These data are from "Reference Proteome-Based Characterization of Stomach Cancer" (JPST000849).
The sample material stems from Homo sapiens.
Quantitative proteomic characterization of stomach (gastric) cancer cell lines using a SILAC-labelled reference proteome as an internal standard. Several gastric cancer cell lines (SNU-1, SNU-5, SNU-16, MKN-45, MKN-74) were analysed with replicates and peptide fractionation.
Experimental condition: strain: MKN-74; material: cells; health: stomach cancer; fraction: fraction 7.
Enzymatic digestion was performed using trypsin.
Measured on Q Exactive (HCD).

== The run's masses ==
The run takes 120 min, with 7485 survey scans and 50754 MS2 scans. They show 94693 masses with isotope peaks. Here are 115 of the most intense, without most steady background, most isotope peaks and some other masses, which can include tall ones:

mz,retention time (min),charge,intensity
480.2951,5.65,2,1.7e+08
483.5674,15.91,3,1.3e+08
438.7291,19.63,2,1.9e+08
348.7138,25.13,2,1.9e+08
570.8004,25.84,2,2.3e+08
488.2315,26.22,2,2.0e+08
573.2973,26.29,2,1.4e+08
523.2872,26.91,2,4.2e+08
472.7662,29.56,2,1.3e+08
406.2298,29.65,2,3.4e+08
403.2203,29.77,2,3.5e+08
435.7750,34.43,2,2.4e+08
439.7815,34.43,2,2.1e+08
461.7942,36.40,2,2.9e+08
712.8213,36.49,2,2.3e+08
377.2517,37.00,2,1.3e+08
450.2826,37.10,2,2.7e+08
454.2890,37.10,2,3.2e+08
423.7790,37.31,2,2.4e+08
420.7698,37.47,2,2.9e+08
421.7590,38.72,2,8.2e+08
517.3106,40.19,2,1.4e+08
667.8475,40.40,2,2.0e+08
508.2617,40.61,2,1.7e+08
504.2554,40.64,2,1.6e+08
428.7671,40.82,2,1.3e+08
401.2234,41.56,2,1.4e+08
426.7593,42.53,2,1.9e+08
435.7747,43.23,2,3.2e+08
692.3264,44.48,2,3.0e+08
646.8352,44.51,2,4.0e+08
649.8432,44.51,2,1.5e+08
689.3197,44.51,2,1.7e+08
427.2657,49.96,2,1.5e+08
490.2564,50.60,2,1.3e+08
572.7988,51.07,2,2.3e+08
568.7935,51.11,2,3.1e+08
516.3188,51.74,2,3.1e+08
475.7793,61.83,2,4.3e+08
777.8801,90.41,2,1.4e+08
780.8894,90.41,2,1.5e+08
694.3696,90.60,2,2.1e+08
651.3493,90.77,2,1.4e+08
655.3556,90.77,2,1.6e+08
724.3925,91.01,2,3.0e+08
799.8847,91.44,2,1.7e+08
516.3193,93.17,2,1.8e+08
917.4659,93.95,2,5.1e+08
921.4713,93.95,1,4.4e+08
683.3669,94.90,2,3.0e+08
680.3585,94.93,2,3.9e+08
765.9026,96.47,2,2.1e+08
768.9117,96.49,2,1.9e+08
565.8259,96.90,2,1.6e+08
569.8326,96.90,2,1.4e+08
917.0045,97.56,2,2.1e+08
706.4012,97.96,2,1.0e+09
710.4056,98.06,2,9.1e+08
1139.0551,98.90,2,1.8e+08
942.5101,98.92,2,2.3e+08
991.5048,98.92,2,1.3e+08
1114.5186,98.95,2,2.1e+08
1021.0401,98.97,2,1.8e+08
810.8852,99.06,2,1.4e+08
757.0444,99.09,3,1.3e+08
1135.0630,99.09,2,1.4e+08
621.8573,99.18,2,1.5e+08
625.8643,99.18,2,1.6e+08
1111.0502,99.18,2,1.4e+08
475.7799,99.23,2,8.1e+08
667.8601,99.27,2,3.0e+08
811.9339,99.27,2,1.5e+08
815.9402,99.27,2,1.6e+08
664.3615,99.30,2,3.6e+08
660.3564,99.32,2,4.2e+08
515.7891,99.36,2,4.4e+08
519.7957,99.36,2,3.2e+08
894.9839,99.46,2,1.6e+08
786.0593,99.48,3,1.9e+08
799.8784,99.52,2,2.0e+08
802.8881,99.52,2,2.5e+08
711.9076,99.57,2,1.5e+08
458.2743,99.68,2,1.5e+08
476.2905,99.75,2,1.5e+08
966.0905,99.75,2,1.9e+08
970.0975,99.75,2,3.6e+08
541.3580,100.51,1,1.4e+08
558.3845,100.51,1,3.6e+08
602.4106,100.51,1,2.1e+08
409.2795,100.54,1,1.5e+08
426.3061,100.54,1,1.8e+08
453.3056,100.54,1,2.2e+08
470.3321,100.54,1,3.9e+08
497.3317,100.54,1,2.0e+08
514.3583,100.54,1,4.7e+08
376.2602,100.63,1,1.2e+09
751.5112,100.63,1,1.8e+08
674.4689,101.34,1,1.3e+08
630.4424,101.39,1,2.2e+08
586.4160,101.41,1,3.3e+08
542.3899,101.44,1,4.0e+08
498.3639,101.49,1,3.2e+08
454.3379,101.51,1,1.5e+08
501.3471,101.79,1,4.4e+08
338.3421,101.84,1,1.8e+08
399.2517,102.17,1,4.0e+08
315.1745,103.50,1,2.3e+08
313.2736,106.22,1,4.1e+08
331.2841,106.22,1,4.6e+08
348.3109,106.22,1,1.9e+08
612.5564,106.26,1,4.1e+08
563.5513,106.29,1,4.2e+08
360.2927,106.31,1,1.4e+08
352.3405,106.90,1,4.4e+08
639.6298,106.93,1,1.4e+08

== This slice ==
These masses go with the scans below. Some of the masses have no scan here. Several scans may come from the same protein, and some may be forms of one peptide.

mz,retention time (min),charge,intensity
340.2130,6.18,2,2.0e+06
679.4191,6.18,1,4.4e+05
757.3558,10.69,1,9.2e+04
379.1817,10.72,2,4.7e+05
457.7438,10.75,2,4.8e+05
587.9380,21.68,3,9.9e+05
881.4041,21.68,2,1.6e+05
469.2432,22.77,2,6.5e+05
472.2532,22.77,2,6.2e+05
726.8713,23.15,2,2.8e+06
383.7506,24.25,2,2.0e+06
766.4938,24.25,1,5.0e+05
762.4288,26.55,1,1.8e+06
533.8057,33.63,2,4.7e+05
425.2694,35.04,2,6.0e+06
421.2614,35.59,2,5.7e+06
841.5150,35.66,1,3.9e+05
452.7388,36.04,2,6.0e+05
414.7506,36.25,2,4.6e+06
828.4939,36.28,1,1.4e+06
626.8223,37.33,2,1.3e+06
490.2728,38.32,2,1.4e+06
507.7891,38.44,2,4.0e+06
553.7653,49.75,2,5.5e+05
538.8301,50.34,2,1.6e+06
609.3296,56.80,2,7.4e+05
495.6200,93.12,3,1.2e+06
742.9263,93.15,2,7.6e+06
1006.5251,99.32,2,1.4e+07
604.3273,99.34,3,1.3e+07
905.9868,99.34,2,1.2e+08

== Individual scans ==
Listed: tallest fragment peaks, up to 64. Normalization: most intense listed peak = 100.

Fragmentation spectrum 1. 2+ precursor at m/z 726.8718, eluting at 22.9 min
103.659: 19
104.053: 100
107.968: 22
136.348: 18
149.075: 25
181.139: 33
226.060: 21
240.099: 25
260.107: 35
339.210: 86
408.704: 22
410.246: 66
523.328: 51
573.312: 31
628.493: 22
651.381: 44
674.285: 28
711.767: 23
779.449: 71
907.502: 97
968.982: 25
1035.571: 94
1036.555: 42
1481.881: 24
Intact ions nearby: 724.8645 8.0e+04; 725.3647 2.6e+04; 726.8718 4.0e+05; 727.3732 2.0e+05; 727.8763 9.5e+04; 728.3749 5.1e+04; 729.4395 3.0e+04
Peptide call: ASMQQQQQLASAR(+6.02)
Confidence: 99%
From: Chromatin target of PRMT1 protein (CHTOP, Q9Y3Y2)
Peak assignments:
- y1, 181.139
- y3, 339.210
- y4, 410.246
- y5, 523.328
- y6, 651.381
- y7, 779.449
- y8, 907.502
- y9, 1035.571
- b6, 674.285
- y10-H2O 2+, 573.312
- internal MQ, 260.107
- imm M, 104.053

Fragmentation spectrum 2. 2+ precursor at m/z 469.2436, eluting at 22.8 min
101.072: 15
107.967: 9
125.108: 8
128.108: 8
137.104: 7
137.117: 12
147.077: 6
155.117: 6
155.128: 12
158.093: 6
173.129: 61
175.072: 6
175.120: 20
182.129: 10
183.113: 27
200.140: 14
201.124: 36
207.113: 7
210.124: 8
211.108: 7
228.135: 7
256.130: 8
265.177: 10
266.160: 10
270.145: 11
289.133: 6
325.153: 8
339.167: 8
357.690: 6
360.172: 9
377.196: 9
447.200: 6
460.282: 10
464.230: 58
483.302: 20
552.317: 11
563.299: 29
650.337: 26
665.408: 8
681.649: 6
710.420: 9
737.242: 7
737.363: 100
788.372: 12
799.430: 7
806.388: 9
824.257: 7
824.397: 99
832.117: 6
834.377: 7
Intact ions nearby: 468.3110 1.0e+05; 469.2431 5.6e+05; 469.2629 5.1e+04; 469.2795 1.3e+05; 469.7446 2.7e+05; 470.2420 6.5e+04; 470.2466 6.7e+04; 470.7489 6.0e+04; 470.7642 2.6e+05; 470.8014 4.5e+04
Peptide call: LSSSVSAMR
Confidence: 99%
From: CLIP-associating protein 2 (CLASP2, O75122)
Peak assignments:
- y1, 175.120
- y3, 377.196
- y4, 464.230
- y5, 563.299
- y6, 650.337
- y7, 737.363
- y8, 824.397
- b2, 201.124
- y1-NH3, 158.093
- y2-NH3, 289.133
- y3-NH3, 360.172
- y4-NH3, 447.200
- y8-H2O, 806.388
- b2-H2O, 183.113
- b3-H2O, 270.145
- a2, 173.129
- internal SS-CO, 147.077
- internal SS, 175.072

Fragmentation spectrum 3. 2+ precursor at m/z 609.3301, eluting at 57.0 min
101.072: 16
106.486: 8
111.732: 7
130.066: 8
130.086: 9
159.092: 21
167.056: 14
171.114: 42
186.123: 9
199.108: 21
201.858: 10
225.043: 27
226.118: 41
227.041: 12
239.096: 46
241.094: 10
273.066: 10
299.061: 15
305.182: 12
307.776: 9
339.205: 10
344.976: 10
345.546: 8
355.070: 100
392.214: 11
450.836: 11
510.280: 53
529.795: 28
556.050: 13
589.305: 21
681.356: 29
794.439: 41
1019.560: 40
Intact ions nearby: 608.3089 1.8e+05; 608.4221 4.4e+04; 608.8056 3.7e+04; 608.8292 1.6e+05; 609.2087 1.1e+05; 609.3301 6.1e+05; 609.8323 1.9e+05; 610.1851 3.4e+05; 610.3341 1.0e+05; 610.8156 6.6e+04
Peptide call: PTPQLAAFSASK
Confidence: 85%
From: Inactive hydroxysteroid dehydrogenase-like protein 1 (HSDL1, Q3SXM5)
Peak assignments:
- y3, 305.182
- y4, 392.214
- y7, 681.356
- y8, 794.439
- y10, 1019.560
- y10 2+, 510.280
- b2, 199.108
- y1-NH3, 130.086
- a2, 171.114
- internal PQL, 339.205
- imm Q, 101.072

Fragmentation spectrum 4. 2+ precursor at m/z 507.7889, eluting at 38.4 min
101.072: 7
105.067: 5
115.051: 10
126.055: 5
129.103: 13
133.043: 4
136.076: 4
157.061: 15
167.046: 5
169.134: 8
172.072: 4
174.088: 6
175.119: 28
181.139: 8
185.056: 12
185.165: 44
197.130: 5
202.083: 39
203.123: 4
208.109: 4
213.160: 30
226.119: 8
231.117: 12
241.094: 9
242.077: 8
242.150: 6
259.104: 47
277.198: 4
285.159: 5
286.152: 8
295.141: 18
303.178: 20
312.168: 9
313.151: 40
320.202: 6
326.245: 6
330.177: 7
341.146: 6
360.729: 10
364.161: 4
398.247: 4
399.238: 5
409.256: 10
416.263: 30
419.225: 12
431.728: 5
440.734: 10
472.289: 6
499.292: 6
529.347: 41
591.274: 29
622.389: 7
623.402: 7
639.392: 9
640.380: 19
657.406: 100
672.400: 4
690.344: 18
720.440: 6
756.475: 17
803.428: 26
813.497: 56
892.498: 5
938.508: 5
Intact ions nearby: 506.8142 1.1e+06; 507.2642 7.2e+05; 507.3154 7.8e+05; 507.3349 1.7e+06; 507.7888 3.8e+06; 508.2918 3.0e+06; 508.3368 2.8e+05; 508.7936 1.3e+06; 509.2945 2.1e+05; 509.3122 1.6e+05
Peptide call: SNGVQLLQR
Confidence: 99%
From: Protein unc-45 homolog A (UNC45A, Q9H3U1)
Peak assignments:
- y1, 175.119
- y2, 303.178
- y3, 416.263
- y4, 529.347
- y5, 657.406
- y6, 756.475
- y7, 813.497
- b2, 202.083
- b3, 259.104
- y2-NH3, 286.152
- y3-NH3, 399.238
- y5-NH3, 640.380
- b2-NH3, 185.056
- b3-H2O, 241.094
- b3-NH3, 242.077
- b4-NH3, 341.146
- a2, 174.088
- internal NG, 172.072
- internal QL, 242.150
- internal GVQ, 285.159
- imm Q, 101.072

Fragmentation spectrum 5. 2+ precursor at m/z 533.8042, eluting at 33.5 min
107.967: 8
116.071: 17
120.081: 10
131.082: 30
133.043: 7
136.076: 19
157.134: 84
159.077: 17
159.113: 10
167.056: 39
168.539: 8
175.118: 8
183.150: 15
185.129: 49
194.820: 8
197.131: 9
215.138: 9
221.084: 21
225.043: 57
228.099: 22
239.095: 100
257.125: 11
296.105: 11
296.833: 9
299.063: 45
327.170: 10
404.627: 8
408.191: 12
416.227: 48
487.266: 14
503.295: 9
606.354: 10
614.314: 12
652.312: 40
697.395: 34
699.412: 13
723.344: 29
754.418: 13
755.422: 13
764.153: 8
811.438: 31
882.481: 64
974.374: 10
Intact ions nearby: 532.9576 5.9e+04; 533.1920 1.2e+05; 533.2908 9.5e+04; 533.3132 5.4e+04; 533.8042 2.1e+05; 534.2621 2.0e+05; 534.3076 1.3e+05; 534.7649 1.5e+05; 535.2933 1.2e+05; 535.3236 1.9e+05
Peptide call: AIAGGPLAPGSR
Confidence: 99%
From: Dedicator of cytokinesis protein 6 (DOCK6, Q96HP0)
Peak assignments:
- y1, 175.118
- y4, 416.227
- y5, 487.266
- y7, 697.395
- y8, 754.418
- y9, 811.438
- y10, 882.481
- b2, 185.129
- a2, 157.134

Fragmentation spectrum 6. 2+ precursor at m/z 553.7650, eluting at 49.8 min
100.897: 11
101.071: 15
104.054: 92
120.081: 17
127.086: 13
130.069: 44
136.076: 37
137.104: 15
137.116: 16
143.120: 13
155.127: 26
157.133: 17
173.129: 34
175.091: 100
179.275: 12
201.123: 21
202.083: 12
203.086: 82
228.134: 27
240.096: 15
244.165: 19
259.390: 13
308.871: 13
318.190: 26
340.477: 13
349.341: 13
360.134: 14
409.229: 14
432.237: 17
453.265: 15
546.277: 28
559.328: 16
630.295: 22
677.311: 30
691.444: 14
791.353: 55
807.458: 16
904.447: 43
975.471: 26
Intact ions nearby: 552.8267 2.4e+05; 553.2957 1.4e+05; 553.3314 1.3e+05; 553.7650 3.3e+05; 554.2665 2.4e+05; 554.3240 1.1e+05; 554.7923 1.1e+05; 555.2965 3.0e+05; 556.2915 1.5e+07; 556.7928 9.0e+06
Peptide call: MALNMNNYK(+8.01)
Confidence: 99%
From: Isoform 2 of Nebulette (NEBL, O76041-2)
Peak assignments:
- y1, 155.127
- y2, 318.190
- y3, 432.237
- y4, 546.277
- y5, 677.311
- y6, 791.353
- y7, 904.447
- y8, 975.471
- b2, 203.086
- y1-H2O, 137.116
- a2, 175.091
- internal LN, 228.134
- internal NMN, 360.134
- imm M, 104.054
- imm Y, 136.076

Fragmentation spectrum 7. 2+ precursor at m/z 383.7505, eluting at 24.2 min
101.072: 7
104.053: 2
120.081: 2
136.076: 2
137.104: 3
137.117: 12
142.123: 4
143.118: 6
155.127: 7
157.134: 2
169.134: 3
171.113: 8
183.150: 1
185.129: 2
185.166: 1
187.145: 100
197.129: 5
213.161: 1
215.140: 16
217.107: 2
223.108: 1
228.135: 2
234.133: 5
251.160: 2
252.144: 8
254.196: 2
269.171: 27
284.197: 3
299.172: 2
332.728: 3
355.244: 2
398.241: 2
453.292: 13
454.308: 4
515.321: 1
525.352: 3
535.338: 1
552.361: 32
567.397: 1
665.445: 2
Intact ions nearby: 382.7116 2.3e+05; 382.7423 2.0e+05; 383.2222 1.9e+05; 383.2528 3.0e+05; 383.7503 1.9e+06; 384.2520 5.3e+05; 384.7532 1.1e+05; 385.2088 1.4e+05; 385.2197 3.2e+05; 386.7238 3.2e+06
Peptide call: TIVAINK(+8.01)
Confidence: 99%
From: Electron transfer flavoprotein subunit alpha, mitochondrial (ETFA, P13804)
Peak assignments:
- y1, 155.127
- y2, 269.171
- y4, 453.292
- y5, 552.361
- y6, 665.445
- b2, 215.140
- y1-H2O, 137.117
- y2-H2O, 251.160
- y2-NH3, 252.144
- y5-NH3, 535.338
- b2-H2O, 197.129
- a2, 187.145
- internal VA-CO, 143.118
- internal AI-CO, 157.134
- internal VA, 171.113
- internal AI, 185.129
- internal IV-CO, 185.166
- internal IV, 213.161
- internal IN, 228.135
- internal IVA, 284.197
- internal AIN, 299.172
- internal VAIN, 398.241

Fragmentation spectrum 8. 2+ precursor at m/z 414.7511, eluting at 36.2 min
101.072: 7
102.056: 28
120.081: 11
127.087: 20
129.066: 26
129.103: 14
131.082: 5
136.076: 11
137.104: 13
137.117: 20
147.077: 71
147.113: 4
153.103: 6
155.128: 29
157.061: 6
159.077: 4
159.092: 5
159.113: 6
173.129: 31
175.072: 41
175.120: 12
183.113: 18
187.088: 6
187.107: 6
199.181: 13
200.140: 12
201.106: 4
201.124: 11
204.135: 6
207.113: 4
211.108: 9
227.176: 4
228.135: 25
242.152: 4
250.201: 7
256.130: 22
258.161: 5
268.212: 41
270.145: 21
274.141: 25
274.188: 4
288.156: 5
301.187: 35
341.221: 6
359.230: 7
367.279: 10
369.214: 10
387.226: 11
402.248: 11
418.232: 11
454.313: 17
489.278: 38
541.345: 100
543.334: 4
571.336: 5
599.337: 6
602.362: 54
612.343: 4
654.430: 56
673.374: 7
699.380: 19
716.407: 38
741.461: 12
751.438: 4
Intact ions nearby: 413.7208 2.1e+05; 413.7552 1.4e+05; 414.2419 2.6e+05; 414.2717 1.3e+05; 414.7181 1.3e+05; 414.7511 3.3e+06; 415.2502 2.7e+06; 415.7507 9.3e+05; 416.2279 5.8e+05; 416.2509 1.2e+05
Peptide call: SSISSVLK(+8.01)
Confidence: 99%
From: RNA-binding protein FXR2 (FXR2, P51116) (or a close relative)
Peak assignments:
- y1, 155.128
- y2, 268.212
- y3, 367.279
- y4, 454.313
- y5, 541.345
- y6, 654.430
- y7, 741.461
- b2, 175.072
- b3, 288.156
- y1-H2O, 137.117
- y2-H2O, 250.201
- b2-H2O, 157.061
- b3-H2O, 270.145
- a2, 147.077
- internal SSV-H2O, 256.130
- internal SSV, 274.141
- internal ISSV, 387.226

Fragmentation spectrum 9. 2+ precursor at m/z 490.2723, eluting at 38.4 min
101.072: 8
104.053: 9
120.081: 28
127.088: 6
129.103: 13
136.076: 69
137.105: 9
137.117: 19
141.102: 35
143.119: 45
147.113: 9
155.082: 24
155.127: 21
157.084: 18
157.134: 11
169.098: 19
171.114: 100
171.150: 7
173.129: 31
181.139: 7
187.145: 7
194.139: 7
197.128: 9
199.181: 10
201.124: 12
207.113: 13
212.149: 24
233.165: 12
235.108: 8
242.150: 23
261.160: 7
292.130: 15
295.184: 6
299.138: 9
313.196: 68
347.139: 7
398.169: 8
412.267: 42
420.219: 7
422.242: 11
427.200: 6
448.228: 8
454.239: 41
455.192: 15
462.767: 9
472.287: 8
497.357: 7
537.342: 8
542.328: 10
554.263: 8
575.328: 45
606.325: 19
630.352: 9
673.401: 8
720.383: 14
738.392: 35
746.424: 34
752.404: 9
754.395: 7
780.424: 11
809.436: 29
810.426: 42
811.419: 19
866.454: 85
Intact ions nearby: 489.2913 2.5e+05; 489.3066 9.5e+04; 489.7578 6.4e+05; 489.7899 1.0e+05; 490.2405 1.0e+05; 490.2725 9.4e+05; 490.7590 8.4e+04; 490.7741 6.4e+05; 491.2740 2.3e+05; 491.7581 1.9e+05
Peptide call: LGAYYVTGK(+8.01)
Confidence: 99%
From: Cytochrome c oxidase assembly factor 7 (COA7, Q96BR5)
Peak assignments:
- y1, 155.127
- y2, 212.149
- y3, 313.196
- y4, 412.267
- y5, 575.328
- y6, 738.392
- y7, 809.436
- y8, 866.454
- b2, 171.114
- b3, 242.150
- y1-H2O, 137.117
- y2-H2O, 194.139
- y3-H2O, 295.184
- y6-H2O, 720.383
- a2, 143.119
- internal VT-CO, 173.129
- internal VT, 201.124
- internal AY-CO, 207.113
- internal AY, 235.108
- internal GAY, 292.130
- internal AYY, 398.169
- internal GAYY, 455.192
- imm Y, 136.076

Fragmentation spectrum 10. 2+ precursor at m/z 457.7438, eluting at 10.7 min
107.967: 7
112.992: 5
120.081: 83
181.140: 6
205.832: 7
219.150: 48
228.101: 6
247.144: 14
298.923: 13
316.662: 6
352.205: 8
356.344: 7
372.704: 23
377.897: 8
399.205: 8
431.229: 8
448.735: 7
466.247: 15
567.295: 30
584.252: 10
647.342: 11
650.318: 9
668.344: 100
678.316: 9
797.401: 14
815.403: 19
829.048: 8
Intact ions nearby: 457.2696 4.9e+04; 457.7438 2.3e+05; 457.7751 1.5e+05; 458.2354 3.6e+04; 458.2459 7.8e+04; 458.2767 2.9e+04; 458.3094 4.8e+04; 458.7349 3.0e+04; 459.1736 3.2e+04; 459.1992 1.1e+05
Peptide call: VFTTNNGR(+6.02)
Confidence: 99%
From: Histone deacetylase complex subunit SAP18 (SAP18, O00422)
Peak assignments:
- y1, 181.140
- y3, 352.205
- y4, 466.247
- y5, 567.295
- y6, 668.344
- y7, 815.403
- b2, 247.144
- y7-H2O, 797.401
- y7-H2O 2+, 399.205
- b4-H2O, 431.229
- a2, 219.150
- p-H2O 2+, 448.735
- imm F, 120.081

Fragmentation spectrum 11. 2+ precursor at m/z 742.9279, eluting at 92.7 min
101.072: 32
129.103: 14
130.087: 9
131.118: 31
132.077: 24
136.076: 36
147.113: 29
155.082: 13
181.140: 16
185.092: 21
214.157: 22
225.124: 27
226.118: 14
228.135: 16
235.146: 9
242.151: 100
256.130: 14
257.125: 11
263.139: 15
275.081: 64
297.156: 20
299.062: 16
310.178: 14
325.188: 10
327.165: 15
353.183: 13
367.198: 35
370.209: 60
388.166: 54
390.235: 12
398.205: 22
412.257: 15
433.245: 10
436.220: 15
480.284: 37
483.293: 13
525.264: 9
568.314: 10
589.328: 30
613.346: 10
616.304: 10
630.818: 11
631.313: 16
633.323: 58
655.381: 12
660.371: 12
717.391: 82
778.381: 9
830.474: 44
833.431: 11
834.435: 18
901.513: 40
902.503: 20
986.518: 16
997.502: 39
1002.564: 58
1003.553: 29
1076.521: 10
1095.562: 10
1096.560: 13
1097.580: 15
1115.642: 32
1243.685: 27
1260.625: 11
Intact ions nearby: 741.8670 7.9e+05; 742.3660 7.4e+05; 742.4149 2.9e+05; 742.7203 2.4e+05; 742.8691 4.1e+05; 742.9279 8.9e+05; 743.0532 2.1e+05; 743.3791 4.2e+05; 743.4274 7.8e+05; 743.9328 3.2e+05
Peptide call: IQQLTALGAAQATAK
Confidence: 99%
From: Prefoldin subunit 5 (PFDN5, Q99471)
Peak assignments:
- y1, 147.113
- y4, 390.235
- y6, 589.328
- y7, 660.371
- y8, 717.391
- y9, 830.474
- y10, 901.513
- y11, 1002.564
- y12, 1115.642
- b2, 242.151
- b3, 370.209
- b4, 483.293
- b6, 655.381
- y1-H2O, 129.103
- y1-NH3, 130.087
- y13-H2O 2+, 613.346
- b2-NH3, 225.124
- b3-NH3, 353.183
- a2, 214.157
- internal QQ, 257.125
- imm Q, 101.072

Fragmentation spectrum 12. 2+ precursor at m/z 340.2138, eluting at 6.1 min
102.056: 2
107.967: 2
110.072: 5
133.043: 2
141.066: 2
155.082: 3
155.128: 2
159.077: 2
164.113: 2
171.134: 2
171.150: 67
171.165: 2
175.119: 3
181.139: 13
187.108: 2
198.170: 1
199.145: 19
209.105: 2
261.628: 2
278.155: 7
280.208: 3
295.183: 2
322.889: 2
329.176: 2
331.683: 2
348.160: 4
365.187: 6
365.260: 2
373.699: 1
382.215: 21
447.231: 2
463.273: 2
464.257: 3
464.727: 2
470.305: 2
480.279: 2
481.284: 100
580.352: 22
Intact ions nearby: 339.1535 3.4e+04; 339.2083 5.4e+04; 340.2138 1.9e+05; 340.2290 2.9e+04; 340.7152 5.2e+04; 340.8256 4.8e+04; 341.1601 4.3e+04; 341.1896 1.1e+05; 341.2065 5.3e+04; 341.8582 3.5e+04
Peptide call: VVVSGGR(+6.02)
Confidence: 99%
From: Electron transfer flavoprotein subunit alpha, mitochondrial (ETFA, P13804)
Peak assignments:
- y1, 181.139
- y3, 295.183
- y4, 382.215
- y5, 481.284
- y6, 580.352
- b2, 199.145
- y1-NH3, 164.113
- y3-NH3, 278.155
- y4-NH3, 365.187
- y5-H2O, 463.273
- y5-NH3, 464.257
- a2, 171.150
- internal VS, 187.108

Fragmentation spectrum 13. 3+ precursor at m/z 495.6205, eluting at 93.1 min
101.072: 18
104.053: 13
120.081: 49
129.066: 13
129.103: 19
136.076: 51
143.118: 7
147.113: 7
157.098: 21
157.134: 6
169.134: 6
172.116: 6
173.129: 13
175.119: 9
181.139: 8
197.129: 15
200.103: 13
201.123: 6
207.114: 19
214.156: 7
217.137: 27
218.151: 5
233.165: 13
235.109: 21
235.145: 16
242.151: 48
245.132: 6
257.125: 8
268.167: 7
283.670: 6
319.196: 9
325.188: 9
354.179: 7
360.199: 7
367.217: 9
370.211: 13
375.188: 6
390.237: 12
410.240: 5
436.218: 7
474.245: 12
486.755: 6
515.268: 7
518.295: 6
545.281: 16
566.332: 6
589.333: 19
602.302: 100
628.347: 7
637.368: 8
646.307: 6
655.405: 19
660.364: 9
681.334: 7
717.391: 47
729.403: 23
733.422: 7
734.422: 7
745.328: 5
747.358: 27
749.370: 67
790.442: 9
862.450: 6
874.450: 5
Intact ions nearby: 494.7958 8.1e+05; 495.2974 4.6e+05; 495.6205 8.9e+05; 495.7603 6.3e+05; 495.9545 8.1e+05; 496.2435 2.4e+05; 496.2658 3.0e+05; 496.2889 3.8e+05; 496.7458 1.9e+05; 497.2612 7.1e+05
The same neutral mass as scan 11, at another charge and at about the same time. Shared peaks include that scan's b2, b3, y1, y4, y6, y7 and y8.
Peptide call: IQQLTALGAAQATAK
Confidence: 99%
From: Prefoldin subunit 5 (PFDN5, Q99471)
Peak assignments:
- y1, 147.113
- y2, 218.151
- y3, 319.196
- y4, 390.237
- y5, 518.295
- y6, 589.333
- y7, 660.364
- y8, 717.391
- b2, 242.151
- b3, 370.211
- y1-H2O, 129.103
- y2-NH3, 201.123
- b5-H2O, 566.332
- b6-H2O, 637.368
- a2, 214.156
- internal GAA, 200.103
- imm Q, 101.072

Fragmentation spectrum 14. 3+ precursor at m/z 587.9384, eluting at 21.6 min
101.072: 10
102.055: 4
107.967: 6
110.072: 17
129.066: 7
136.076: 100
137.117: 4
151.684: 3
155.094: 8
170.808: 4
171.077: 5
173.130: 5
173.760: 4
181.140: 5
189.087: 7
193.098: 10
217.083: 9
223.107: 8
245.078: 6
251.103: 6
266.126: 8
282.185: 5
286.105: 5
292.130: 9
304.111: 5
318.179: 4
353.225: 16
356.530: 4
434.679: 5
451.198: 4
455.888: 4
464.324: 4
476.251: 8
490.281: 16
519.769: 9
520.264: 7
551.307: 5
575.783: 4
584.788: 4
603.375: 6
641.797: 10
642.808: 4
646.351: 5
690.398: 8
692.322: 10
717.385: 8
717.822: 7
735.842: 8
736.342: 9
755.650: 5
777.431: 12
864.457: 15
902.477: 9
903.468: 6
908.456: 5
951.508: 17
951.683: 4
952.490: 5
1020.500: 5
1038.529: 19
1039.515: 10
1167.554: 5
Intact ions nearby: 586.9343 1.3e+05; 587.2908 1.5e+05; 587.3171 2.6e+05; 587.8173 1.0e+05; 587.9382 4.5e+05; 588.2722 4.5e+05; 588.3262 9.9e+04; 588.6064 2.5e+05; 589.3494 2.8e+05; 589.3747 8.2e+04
Peptide call: AGYSTDESSSSSLHATR(+6.02)
Confidence: 99%
From: RNA-binding protein FXR2 (FXR2, P51116)
Peak assignments:
- y1, 181.140
- y2, 282.185
- y3, 353.225
- y4, 490.281
- y5, 603.375
- y6, 690.398
- y7, 777.431
- y8, 864.457
- y9, 951.508
- y9 2+, 476.251
- y10, 1038.529
- y10 2+, 519.769
- y11, 1167.554
- y12 2+, 641.797
- y13 2+, 692.322
- y14 2+, 735.842
- b2, 129.066
- b3, 292.130
- y10-H2O, 1020.500
- y11-NH3 2+, 575.783
- a2, 101.072
- internal ST-H2O, 171.077
- internal ST, 189.087
- internal TD, 217.083
- internal YS-CO, 223.107
- internal DE, 245.078
- internal YS, 251.103
- imm E, 102.055
- imm H, 110.072
- imm Y, 136.076
- y14 2+ 13C, 736.342

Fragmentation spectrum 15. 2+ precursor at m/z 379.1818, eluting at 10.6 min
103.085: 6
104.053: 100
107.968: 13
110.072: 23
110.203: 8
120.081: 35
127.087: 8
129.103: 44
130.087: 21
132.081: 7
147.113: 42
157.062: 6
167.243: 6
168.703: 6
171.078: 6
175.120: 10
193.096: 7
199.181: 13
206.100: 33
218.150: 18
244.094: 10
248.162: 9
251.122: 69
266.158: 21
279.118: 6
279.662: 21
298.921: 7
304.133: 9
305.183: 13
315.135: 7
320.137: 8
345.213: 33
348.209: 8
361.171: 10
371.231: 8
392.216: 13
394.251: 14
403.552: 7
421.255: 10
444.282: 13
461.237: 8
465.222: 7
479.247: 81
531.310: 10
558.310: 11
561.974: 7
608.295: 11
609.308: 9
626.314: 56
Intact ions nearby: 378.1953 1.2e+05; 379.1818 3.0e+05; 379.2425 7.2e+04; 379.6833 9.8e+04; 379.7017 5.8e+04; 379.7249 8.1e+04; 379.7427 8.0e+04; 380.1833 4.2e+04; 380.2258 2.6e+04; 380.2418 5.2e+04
Peptide call: MFSSSAK
Confidence: 99%
From: Small ribosomal subunit protein eS7 (RPS7, P62081)
Peak assignments:
- y1, 147.113
- y2, 218.150
- y3, 305.183
- y4, 392.216
- y5, 479.247
- y6, 626.314
- b2, 279.118
- y1-H2O, 129.103
- y1-NH3, 130.087
- y5-H2O, 461.237
- a2, 251.122
- imm M, 104.053
- imm F, 120.081

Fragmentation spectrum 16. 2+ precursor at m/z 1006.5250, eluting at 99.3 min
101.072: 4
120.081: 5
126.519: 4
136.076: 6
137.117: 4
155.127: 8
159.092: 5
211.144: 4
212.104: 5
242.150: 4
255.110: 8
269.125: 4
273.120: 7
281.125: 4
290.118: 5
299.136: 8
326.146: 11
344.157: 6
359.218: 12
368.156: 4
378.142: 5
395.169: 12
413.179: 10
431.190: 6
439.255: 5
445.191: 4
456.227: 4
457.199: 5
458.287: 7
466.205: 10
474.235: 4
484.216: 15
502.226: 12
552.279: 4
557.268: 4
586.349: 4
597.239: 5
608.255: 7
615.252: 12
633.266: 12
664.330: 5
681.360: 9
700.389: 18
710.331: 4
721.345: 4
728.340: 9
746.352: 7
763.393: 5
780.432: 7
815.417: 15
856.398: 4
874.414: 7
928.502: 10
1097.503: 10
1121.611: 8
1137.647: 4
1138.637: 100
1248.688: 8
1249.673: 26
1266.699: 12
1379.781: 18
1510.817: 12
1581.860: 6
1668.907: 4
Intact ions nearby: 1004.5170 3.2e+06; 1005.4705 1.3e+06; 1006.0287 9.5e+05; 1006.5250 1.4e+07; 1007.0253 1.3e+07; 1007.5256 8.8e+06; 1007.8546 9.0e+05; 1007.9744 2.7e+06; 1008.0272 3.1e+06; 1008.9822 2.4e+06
Peptide call: AGGSASAMLQPLLDNQVGFK(+8.01)
Confidence: 99%
From: Proteasome subunit beta type-1 (PSMB1, P20618)
Peak assignments:
- y1, 155.127
- y3, 359.218
- y4, 458.287
- y5, 586.349
- y6, 700.389
- y7, 815.417
- y8, 928.502
- y10, 1138.637
- y11, 1266.699
- y12, 1379.781
- y13, 1510.817
- y14, 1581.860
- b4, 273.120
- b5, 344.157
- b6, 431.190
- b7, 502.226
- b8, 633.266
- b9, 746.352
- b10, 874.414
- y1-H2O, 137.117
- y10-NH3, 1121.611
- y11-H2O, 1248.688
- y11-NH3, 1249.673
- b4-H2O, 255.110
- b5-H2O, 326.146
- b6-H2O, 413.179
- b7-H2O, 484.216
- b8-H2O, 615.252
- b9-H2O, 728.340
- b10-H2O, 856.398
- a2, 101.072
- a7, 474.235
- internal PL, 211.144
- internal LQ, 242.150
- internal SAM, 290.118
- internal PLLD, 439.255
- internal PLLDNQ, 681.360
- imm F, 120.081

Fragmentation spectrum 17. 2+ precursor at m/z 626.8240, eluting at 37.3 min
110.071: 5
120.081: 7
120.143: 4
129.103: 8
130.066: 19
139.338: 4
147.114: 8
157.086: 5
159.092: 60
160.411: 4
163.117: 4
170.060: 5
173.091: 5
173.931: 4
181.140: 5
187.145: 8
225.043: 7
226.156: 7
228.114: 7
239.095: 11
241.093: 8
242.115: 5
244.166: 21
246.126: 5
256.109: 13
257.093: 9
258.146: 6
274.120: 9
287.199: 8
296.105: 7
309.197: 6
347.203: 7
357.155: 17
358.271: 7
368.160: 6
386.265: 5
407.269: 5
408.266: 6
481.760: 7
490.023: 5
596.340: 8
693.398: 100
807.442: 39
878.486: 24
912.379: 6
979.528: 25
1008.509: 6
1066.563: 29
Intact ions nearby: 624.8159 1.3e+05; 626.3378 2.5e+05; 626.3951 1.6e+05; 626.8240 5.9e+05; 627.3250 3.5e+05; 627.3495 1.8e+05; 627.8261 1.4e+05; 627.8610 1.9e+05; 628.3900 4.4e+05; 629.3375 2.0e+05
Peptide call: WSTANPSTVAGR(+6.02)
Confidence: 99%
From: CLIP-associating protein 2 (CLASP2, O75122)
Peak assignments:
- y1, 181.140
- y3, 309.197
- y4, 408.266
- y6, 596.340
- y7, 693.398
- y7 2+, 347.203
- y8, 807.442
- y9, 878.486
- y10, 979.528
- y11, 1066.563
- b2, 274.120
- y10-NH3 2+, 481.760
- b2-H2O, 256.109
- b3-H2O, 357.155
- a2, 246.126
- internal TA, 173.091
- imm W, 159.092

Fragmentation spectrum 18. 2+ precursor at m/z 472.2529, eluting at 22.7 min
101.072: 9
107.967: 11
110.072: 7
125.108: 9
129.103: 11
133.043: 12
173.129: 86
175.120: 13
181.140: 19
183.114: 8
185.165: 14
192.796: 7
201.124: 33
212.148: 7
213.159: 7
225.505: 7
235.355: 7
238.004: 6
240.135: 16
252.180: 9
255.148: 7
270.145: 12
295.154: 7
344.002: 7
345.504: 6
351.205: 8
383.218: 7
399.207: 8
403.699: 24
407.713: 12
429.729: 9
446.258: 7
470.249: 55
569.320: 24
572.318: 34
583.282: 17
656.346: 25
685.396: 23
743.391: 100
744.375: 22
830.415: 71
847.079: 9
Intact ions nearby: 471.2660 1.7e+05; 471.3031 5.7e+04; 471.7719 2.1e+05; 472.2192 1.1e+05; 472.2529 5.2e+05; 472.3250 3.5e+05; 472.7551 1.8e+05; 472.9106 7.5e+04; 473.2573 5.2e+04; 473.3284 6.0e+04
Against scan 2, this peptide measures about 6.02 Da heavier. Recurring here: scan 2's b2. Shifted by that mass: that scan's y1 to 181.140, y3 to 383.218, y4 to 470.249, y5 to 569.320, y6 to 656.346.
Peptide call: LSSSVSAMR(+6.02)
Confidence: 99%
From: CLIP-associating protein 2 (CLASP2, O75122)
Peak assignments:
- y1, 181.140
- y3, 383.218
- y4, 470.249
- y5, 569.320
- y6, 656.346
- y7, 743.391
- y8, 830.415
- b2, 201.124
- y2-NH3, 295.154
- b2-H2O, 183.114
- b3-H2O, 270.145
- a2, 173.129

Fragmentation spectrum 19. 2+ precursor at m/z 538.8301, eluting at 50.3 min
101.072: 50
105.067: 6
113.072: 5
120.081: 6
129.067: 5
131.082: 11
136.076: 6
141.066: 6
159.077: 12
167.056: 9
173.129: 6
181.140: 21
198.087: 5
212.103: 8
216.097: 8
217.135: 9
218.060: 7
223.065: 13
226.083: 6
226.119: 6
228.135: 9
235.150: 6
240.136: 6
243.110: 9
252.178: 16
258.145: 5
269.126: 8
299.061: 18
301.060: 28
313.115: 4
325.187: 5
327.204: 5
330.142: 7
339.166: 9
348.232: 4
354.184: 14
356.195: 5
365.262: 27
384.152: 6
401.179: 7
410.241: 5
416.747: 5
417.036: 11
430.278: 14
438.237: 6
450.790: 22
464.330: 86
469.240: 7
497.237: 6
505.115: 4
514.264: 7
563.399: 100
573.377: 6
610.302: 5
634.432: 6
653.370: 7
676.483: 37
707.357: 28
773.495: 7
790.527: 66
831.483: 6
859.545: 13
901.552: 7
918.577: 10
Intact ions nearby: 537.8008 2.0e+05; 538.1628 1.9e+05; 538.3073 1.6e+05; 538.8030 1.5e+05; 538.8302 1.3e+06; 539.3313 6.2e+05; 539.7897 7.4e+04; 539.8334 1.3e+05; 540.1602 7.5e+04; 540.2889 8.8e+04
Peptide call: ASQNLVVLAR(+6.02)
Confidence: 99%
From: Protein unc-45 homolog A (UNC45A, Q9H3U1)
Peak assignments:
- y1, 181.140
- y2, 252.178
- y3, 365.262
- y4, 464.330
- y5, 563.399
- y6, 676.483
- y7, 790.527
- y8, 918.577
- b2, 159.077
- b4, 401.179
- b5, 514.264
- y2-NH3, 235.150
- y3-NH3, 348.232
- y7-NH3, 773.495
- y8-NH3, 901.552
- b2-H2O, 141.066
- b3-H2O, 269.126
- b4-NH3, 384.152
- b5-NH3, 497.237
- a2, 131.082
- internal SQ-H2O, 198.087
- internal SQ, 216.097
- internal NL, 228.135
- internal QN, 243.110
- internal NLV, 327.204
- internal SQN, 330.142
- internal QNL, 356.195
- imm Q, 101.072

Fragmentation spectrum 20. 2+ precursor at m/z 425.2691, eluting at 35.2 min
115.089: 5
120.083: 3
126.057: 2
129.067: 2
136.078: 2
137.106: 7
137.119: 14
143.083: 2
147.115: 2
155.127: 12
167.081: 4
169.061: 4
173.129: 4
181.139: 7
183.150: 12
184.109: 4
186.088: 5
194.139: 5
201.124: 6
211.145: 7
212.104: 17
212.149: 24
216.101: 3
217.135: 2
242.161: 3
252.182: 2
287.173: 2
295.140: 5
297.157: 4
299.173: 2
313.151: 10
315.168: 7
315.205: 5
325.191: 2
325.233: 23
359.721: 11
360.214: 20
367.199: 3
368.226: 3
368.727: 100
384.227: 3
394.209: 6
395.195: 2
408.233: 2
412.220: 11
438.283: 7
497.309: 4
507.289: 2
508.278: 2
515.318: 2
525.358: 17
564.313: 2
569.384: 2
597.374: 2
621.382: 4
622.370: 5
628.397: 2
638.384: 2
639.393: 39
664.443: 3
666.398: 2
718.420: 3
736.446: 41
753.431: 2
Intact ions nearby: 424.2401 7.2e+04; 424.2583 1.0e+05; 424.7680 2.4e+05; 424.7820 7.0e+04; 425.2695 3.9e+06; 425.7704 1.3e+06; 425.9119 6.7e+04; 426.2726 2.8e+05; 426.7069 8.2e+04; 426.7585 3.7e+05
Peptide call: LPNTVLGK(+8.01)
Confidence: 99%
From: EH domain-containing protein 1 (EHD1, Q9H4M9)
Peak assignments:
- y1, 155.127
- y2, 212.149
- y3, 325.233
- y6, 639.393
- y7, 736.446
- y7 2+, 368.727
- b2, 211.145
- b3, 325.191
- b6, 638.384
- y1-H2O, 137.119
- y2-H2O, 194.139
- y6-H2O, 621.382
- y6-NH3, 622.370
- y7-H2O 2+, 359.721
- y7-NH3 2+, 360.214
- b5-H2O, 507.289
- b5-NH3, 508.278
- a2, 183.150
- internal TV-CO, 173.129
- internal PN-CO, 184.109
- internal TV, 201.124
- internal PN, 212.104
- internal NT, 216.101
- internal PNT-H2O, 295.140
- internal NTV-H2O, 297.157
- internal PNT, 313.151
- internal NTV, 315.168
- internal PNTV, 412.220

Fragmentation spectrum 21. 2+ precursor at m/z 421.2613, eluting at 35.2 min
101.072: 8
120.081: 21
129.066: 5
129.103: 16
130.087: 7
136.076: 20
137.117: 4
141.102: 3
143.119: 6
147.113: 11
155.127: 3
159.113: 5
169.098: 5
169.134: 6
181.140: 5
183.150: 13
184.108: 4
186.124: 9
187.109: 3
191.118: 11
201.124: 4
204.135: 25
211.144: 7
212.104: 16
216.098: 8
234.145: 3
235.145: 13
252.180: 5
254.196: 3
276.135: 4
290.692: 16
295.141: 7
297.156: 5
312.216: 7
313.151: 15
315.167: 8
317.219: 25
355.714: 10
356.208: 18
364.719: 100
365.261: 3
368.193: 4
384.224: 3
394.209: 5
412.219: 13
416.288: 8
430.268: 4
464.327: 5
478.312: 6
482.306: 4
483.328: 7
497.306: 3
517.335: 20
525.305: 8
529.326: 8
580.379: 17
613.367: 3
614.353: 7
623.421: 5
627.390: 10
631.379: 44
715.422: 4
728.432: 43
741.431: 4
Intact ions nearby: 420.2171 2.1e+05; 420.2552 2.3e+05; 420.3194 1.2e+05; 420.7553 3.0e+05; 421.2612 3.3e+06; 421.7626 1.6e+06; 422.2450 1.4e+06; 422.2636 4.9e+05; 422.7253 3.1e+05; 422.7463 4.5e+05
Relative to scan 20, this peptide measures about 8.02 Da lighter. Recurring here: that scan's b2. Moved by the same mass: scan 20's y1 to 147.113, y2 to 204.135, y3 to 317.219, y6 to 631.379, y7 to 728.432.
Peptide call: LPNTVLGK
Confidence: 99%
From: EH domain-containing protein 1 (EHD1, Q9H4M9)
Peak assignments:
- y1, 147.113
- y2, 204.135
- y3, 317.219
- y4, 416.288
- y5, 517.335
- y6, 631.379
- y7, 728.432
- y7 2+, 364.719
- b2, 211.144
- b5, 525.305
- y1-H2O, 129.103
- y1-NH3, 130.087
- y2-H2O, 186.124
- y2-NH3, 187.109
- y6-H2O, 613.367
- y6-NH3, 614.353
- y7-H2O 2+, 355.714
- y7-NH3 2+, 356.208
- a2, 183.150
- a5, 497.306
- internal PN-CO, 184.108
- internal TV, 201.124
- internal PN, 212.104
- internal NT, 216.098
- internal PNT-H2O, 295.141
- internal NTV-H2O, 297.156
- internal PNT, 313.151
- internal NTV, 315.167
- internal PNTV, 412.219

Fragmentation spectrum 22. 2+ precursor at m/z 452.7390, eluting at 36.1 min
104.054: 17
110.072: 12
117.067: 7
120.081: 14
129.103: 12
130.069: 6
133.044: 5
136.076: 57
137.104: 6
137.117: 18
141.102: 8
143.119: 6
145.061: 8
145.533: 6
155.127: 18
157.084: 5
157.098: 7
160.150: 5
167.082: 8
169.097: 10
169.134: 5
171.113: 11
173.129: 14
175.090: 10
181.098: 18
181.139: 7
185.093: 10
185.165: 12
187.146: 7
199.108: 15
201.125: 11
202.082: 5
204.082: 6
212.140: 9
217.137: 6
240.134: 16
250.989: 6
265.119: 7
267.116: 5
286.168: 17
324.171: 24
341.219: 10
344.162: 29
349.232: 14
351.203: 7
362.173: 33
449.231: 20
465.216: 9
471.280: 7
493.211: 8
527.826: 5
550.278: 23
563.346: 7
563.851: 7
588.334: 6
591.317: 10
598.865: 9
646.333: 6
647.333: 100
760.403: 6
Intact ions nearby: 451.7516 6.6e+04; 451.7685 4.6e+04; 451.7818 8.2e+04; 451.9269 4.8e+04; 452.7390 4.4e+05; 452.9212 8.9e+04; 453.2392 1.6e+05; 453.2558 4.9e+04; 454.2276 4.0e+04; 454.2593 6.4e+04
Peptide call: GSIPTYMK(+8.01)
Confidence: 99%
From: Serine/threonine-protein kinase 38-like (STK38L, Q9Y2H1)
Peak assignments:
- y1, 155.127
- y2, 286.168
- y3, 449.231
- y4, 550.278
- y5, 647.333
- y5 2+, 324.171
- b2, 145.061
- y1-H2O, 137.117
- b3-H2O, 240.134
- a2, 117.067
- internal PT-CO, 171.113
- internal SI-CO, 173.129
- internal PT-H2O, 181.098
- internal PT, 199.108
- internal SI, 201.125
- internal TY, 265.119
- internal PTY-H2O, 344.162
- internal PTY, 362.173
- internal PTYM, 493.211
- imm M, 104.054
- imm Y, 136.076

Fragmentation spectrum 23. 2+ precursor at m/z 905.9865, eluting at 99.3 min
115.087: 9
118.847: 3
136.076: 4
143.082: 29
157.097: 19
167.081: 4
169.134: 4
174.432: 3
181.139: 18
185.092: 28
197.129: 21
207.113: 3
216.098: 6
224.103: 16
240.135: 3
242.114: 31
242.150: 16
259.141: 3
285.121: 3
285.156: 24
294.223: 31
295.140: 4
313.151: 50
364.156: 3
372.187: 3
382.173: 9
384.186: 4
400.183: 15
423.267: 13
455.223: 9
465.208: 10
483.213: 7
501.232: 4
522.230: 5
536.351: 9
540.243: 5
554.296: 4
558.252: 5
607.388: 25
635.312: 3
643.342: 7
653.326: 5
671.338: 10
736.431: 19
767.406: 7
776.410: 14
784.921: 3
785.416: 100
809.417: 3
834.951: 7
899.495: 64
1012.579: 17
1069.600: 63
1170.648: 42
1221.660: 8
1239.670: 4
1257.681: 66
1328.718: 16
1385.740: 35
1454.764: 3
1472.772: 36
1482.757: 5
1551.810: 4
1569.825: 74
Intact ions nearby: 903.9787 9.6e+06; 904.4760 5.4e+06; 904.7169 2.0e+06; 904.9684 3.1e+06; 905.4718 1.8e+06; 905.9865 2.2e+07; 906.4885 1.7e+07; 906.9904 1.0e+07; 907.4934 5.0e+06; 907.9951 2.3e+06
Peptide call: AAVPSGASTGIYEALELR(+6.02)
Confidence: 99%
From: Alpha-enolase (ENO1, P06733) (or a close relative)
Peak assignments:
- y1, 181.139
- y2, 294.223
- y3, 423.267
- y4, 536.351
- y5, 607.388
- y6, 736.431
- y7, 899.495
- y8, 1012.579
- y9, 1069.600
- y10, 1170.648
- y11, 1257.681
- y12, 1328.718
- y13, 1385.740
- y14, 1472.772
- y15, 1569.825
- y15 2+, 785.416
- y16 2+, 834.951
- b2, 143.082
- b3, 242.150
- b7, 554.296
- y11-H2O, 1239.670
- y14-H2O, 1454.764
- y15-H2O, 1551.810
- y15-H2O 2+, 776.410
- a2, 115.087
- internal PS-CO, 157.097
- internal PS-H2O, 167.081
- internal VP-CO, 169.134
- internal PS, 185.092
- internal VP, 197.129
- internal SGA, 216.098
- internal PSG-H2O, 224.103
- internal PSG, 242.114
- internal PSGA, 313.151
- internal PSGAS, 400.183
- internal PSGAST, 501.232
- imm Y, 136.076

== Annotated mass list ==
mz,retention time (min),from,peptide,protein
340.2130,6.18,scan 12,VVVSGGR(+6.02),ETFA
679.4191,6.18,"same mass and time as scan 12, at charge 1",VVVSGGR(+6.02),ETFA
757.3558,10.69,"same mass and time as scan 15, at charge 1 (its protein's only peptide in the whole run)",MFSSSAK,RPS7 (rests on one peptide)
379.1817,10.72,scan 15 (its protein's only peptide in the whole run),MFSSSAK,RPS7 (rests on one peptide)
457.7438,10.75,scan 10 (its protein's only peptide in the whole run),VFTTNNGR(+6.02),SAP18 (rests on one peptide)
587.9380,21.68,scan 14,AGYSTDESSSSSLHATR(+6.02),FXR2
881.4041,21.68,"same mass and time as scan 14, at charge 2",AGYSTDESSSSSLHATR(+6.02),FXR2
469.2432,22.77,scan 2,LSSSVSAMR,CLASP2
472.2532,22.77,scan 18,LSSSVSAMR(+6.02),CLASP2
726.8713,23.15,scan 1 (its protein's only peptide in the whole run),ASMQQQQQLASAR(+6.02),CHTOP (rests on one peptide)
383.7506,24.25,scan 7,TIVAINK(+8.01),ETFA
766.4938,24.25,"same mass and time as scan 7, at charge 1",TIVAINK(+8.01),ETFA
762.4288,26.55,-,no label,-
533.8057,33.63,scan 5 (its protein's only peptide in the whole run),AIAGGPLAPGSR,DOCK6 (rests on one peptide)
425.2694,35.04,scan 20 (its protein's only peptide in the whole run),LPNTVLGK(+8.01),EHD1 (rests on one peptide)
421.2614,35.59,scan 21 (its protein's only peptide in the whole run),LPNTVLGK,EHD1 (rests on one peptide)
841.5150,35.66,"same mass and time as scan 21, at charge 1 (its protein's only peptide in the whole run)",LPNTVLGK,EHD1 (rests on one peptide)
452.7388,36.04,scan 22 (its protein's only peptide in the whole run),GSIPTYMK(+8.01),STK38L (rests on one peptide)
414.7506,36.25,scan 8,SSISSVLK(+8.01),FXR2 (or a close relative)
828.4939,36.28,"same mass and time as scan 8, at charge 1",SSISSVLK(+8.01),FXR2 (or a close relative)
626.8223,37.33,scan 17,WSTANPSTVAGR(+6.02),CLASP2
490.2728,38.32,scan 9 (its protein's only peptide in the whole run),LGAYYVTGK(+8.01),COA7 (rests on one peptide)
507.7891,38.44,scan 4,SNGVQLLQR,UNC45A
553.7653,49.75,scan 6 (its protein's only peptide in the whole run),MALNMNNYK(+8.01),NEBL (rests on one peptide)
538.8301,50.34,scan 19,ASQNLVVLAR(+6.02),UNC45A
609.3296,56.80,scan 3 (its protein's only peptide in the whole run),PTPQLAAFSASK,HSDL1 (rests on one peptide)
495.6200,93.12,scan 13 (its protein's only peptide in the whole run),IQQLTALGAAQATAK,PFDN5 (rests on one peptide)
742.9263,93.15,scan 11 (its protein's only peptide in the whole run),IQQLTALGAAQATAK,PFDN5 (rests on one peptide)
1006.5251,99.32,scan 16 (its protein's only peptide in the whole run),AGGSASAMLQPLLDNQVGFK(+8.01),PSMB1 (rests on one peptide)
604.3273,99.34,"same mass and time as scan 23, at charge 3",AAVPSGASTGIYEALELR(+6.02),ENO1 (or a close relative)
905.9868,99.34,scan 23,AAVPSGASTGIYEALELR(+6.02),ENO1 (or a close relative)

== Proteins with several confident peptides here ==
- Scans 2, 17 and 18: 2 peptides of CLIP-associating protein 2 (CLASP2, O75122). These scans cover residues 339-350 and 582-590 of its 1294 residues.
- Scans 4 and 19: 2 peptides of Protein unc-45 homolog A (UNC45A, Q9H3U1). These scans cover residues 174-183 and 194-202 of its 944 residues.
- Scans 7 and 12: 2 peptides of Electron transfer flavoprotein subunit alpha, mitochondrial (ETFA, P13804). These scans cover residues 217-223 and 295-301 of its 333 residues.
- Scans 8 and 14: 2 peptides of RNA-binding protein FXR2 (FXR2, P51116). These scans cover residues 407-423 and 505-512 of its 673 residues. 1 of the peptides could also come from a close relative.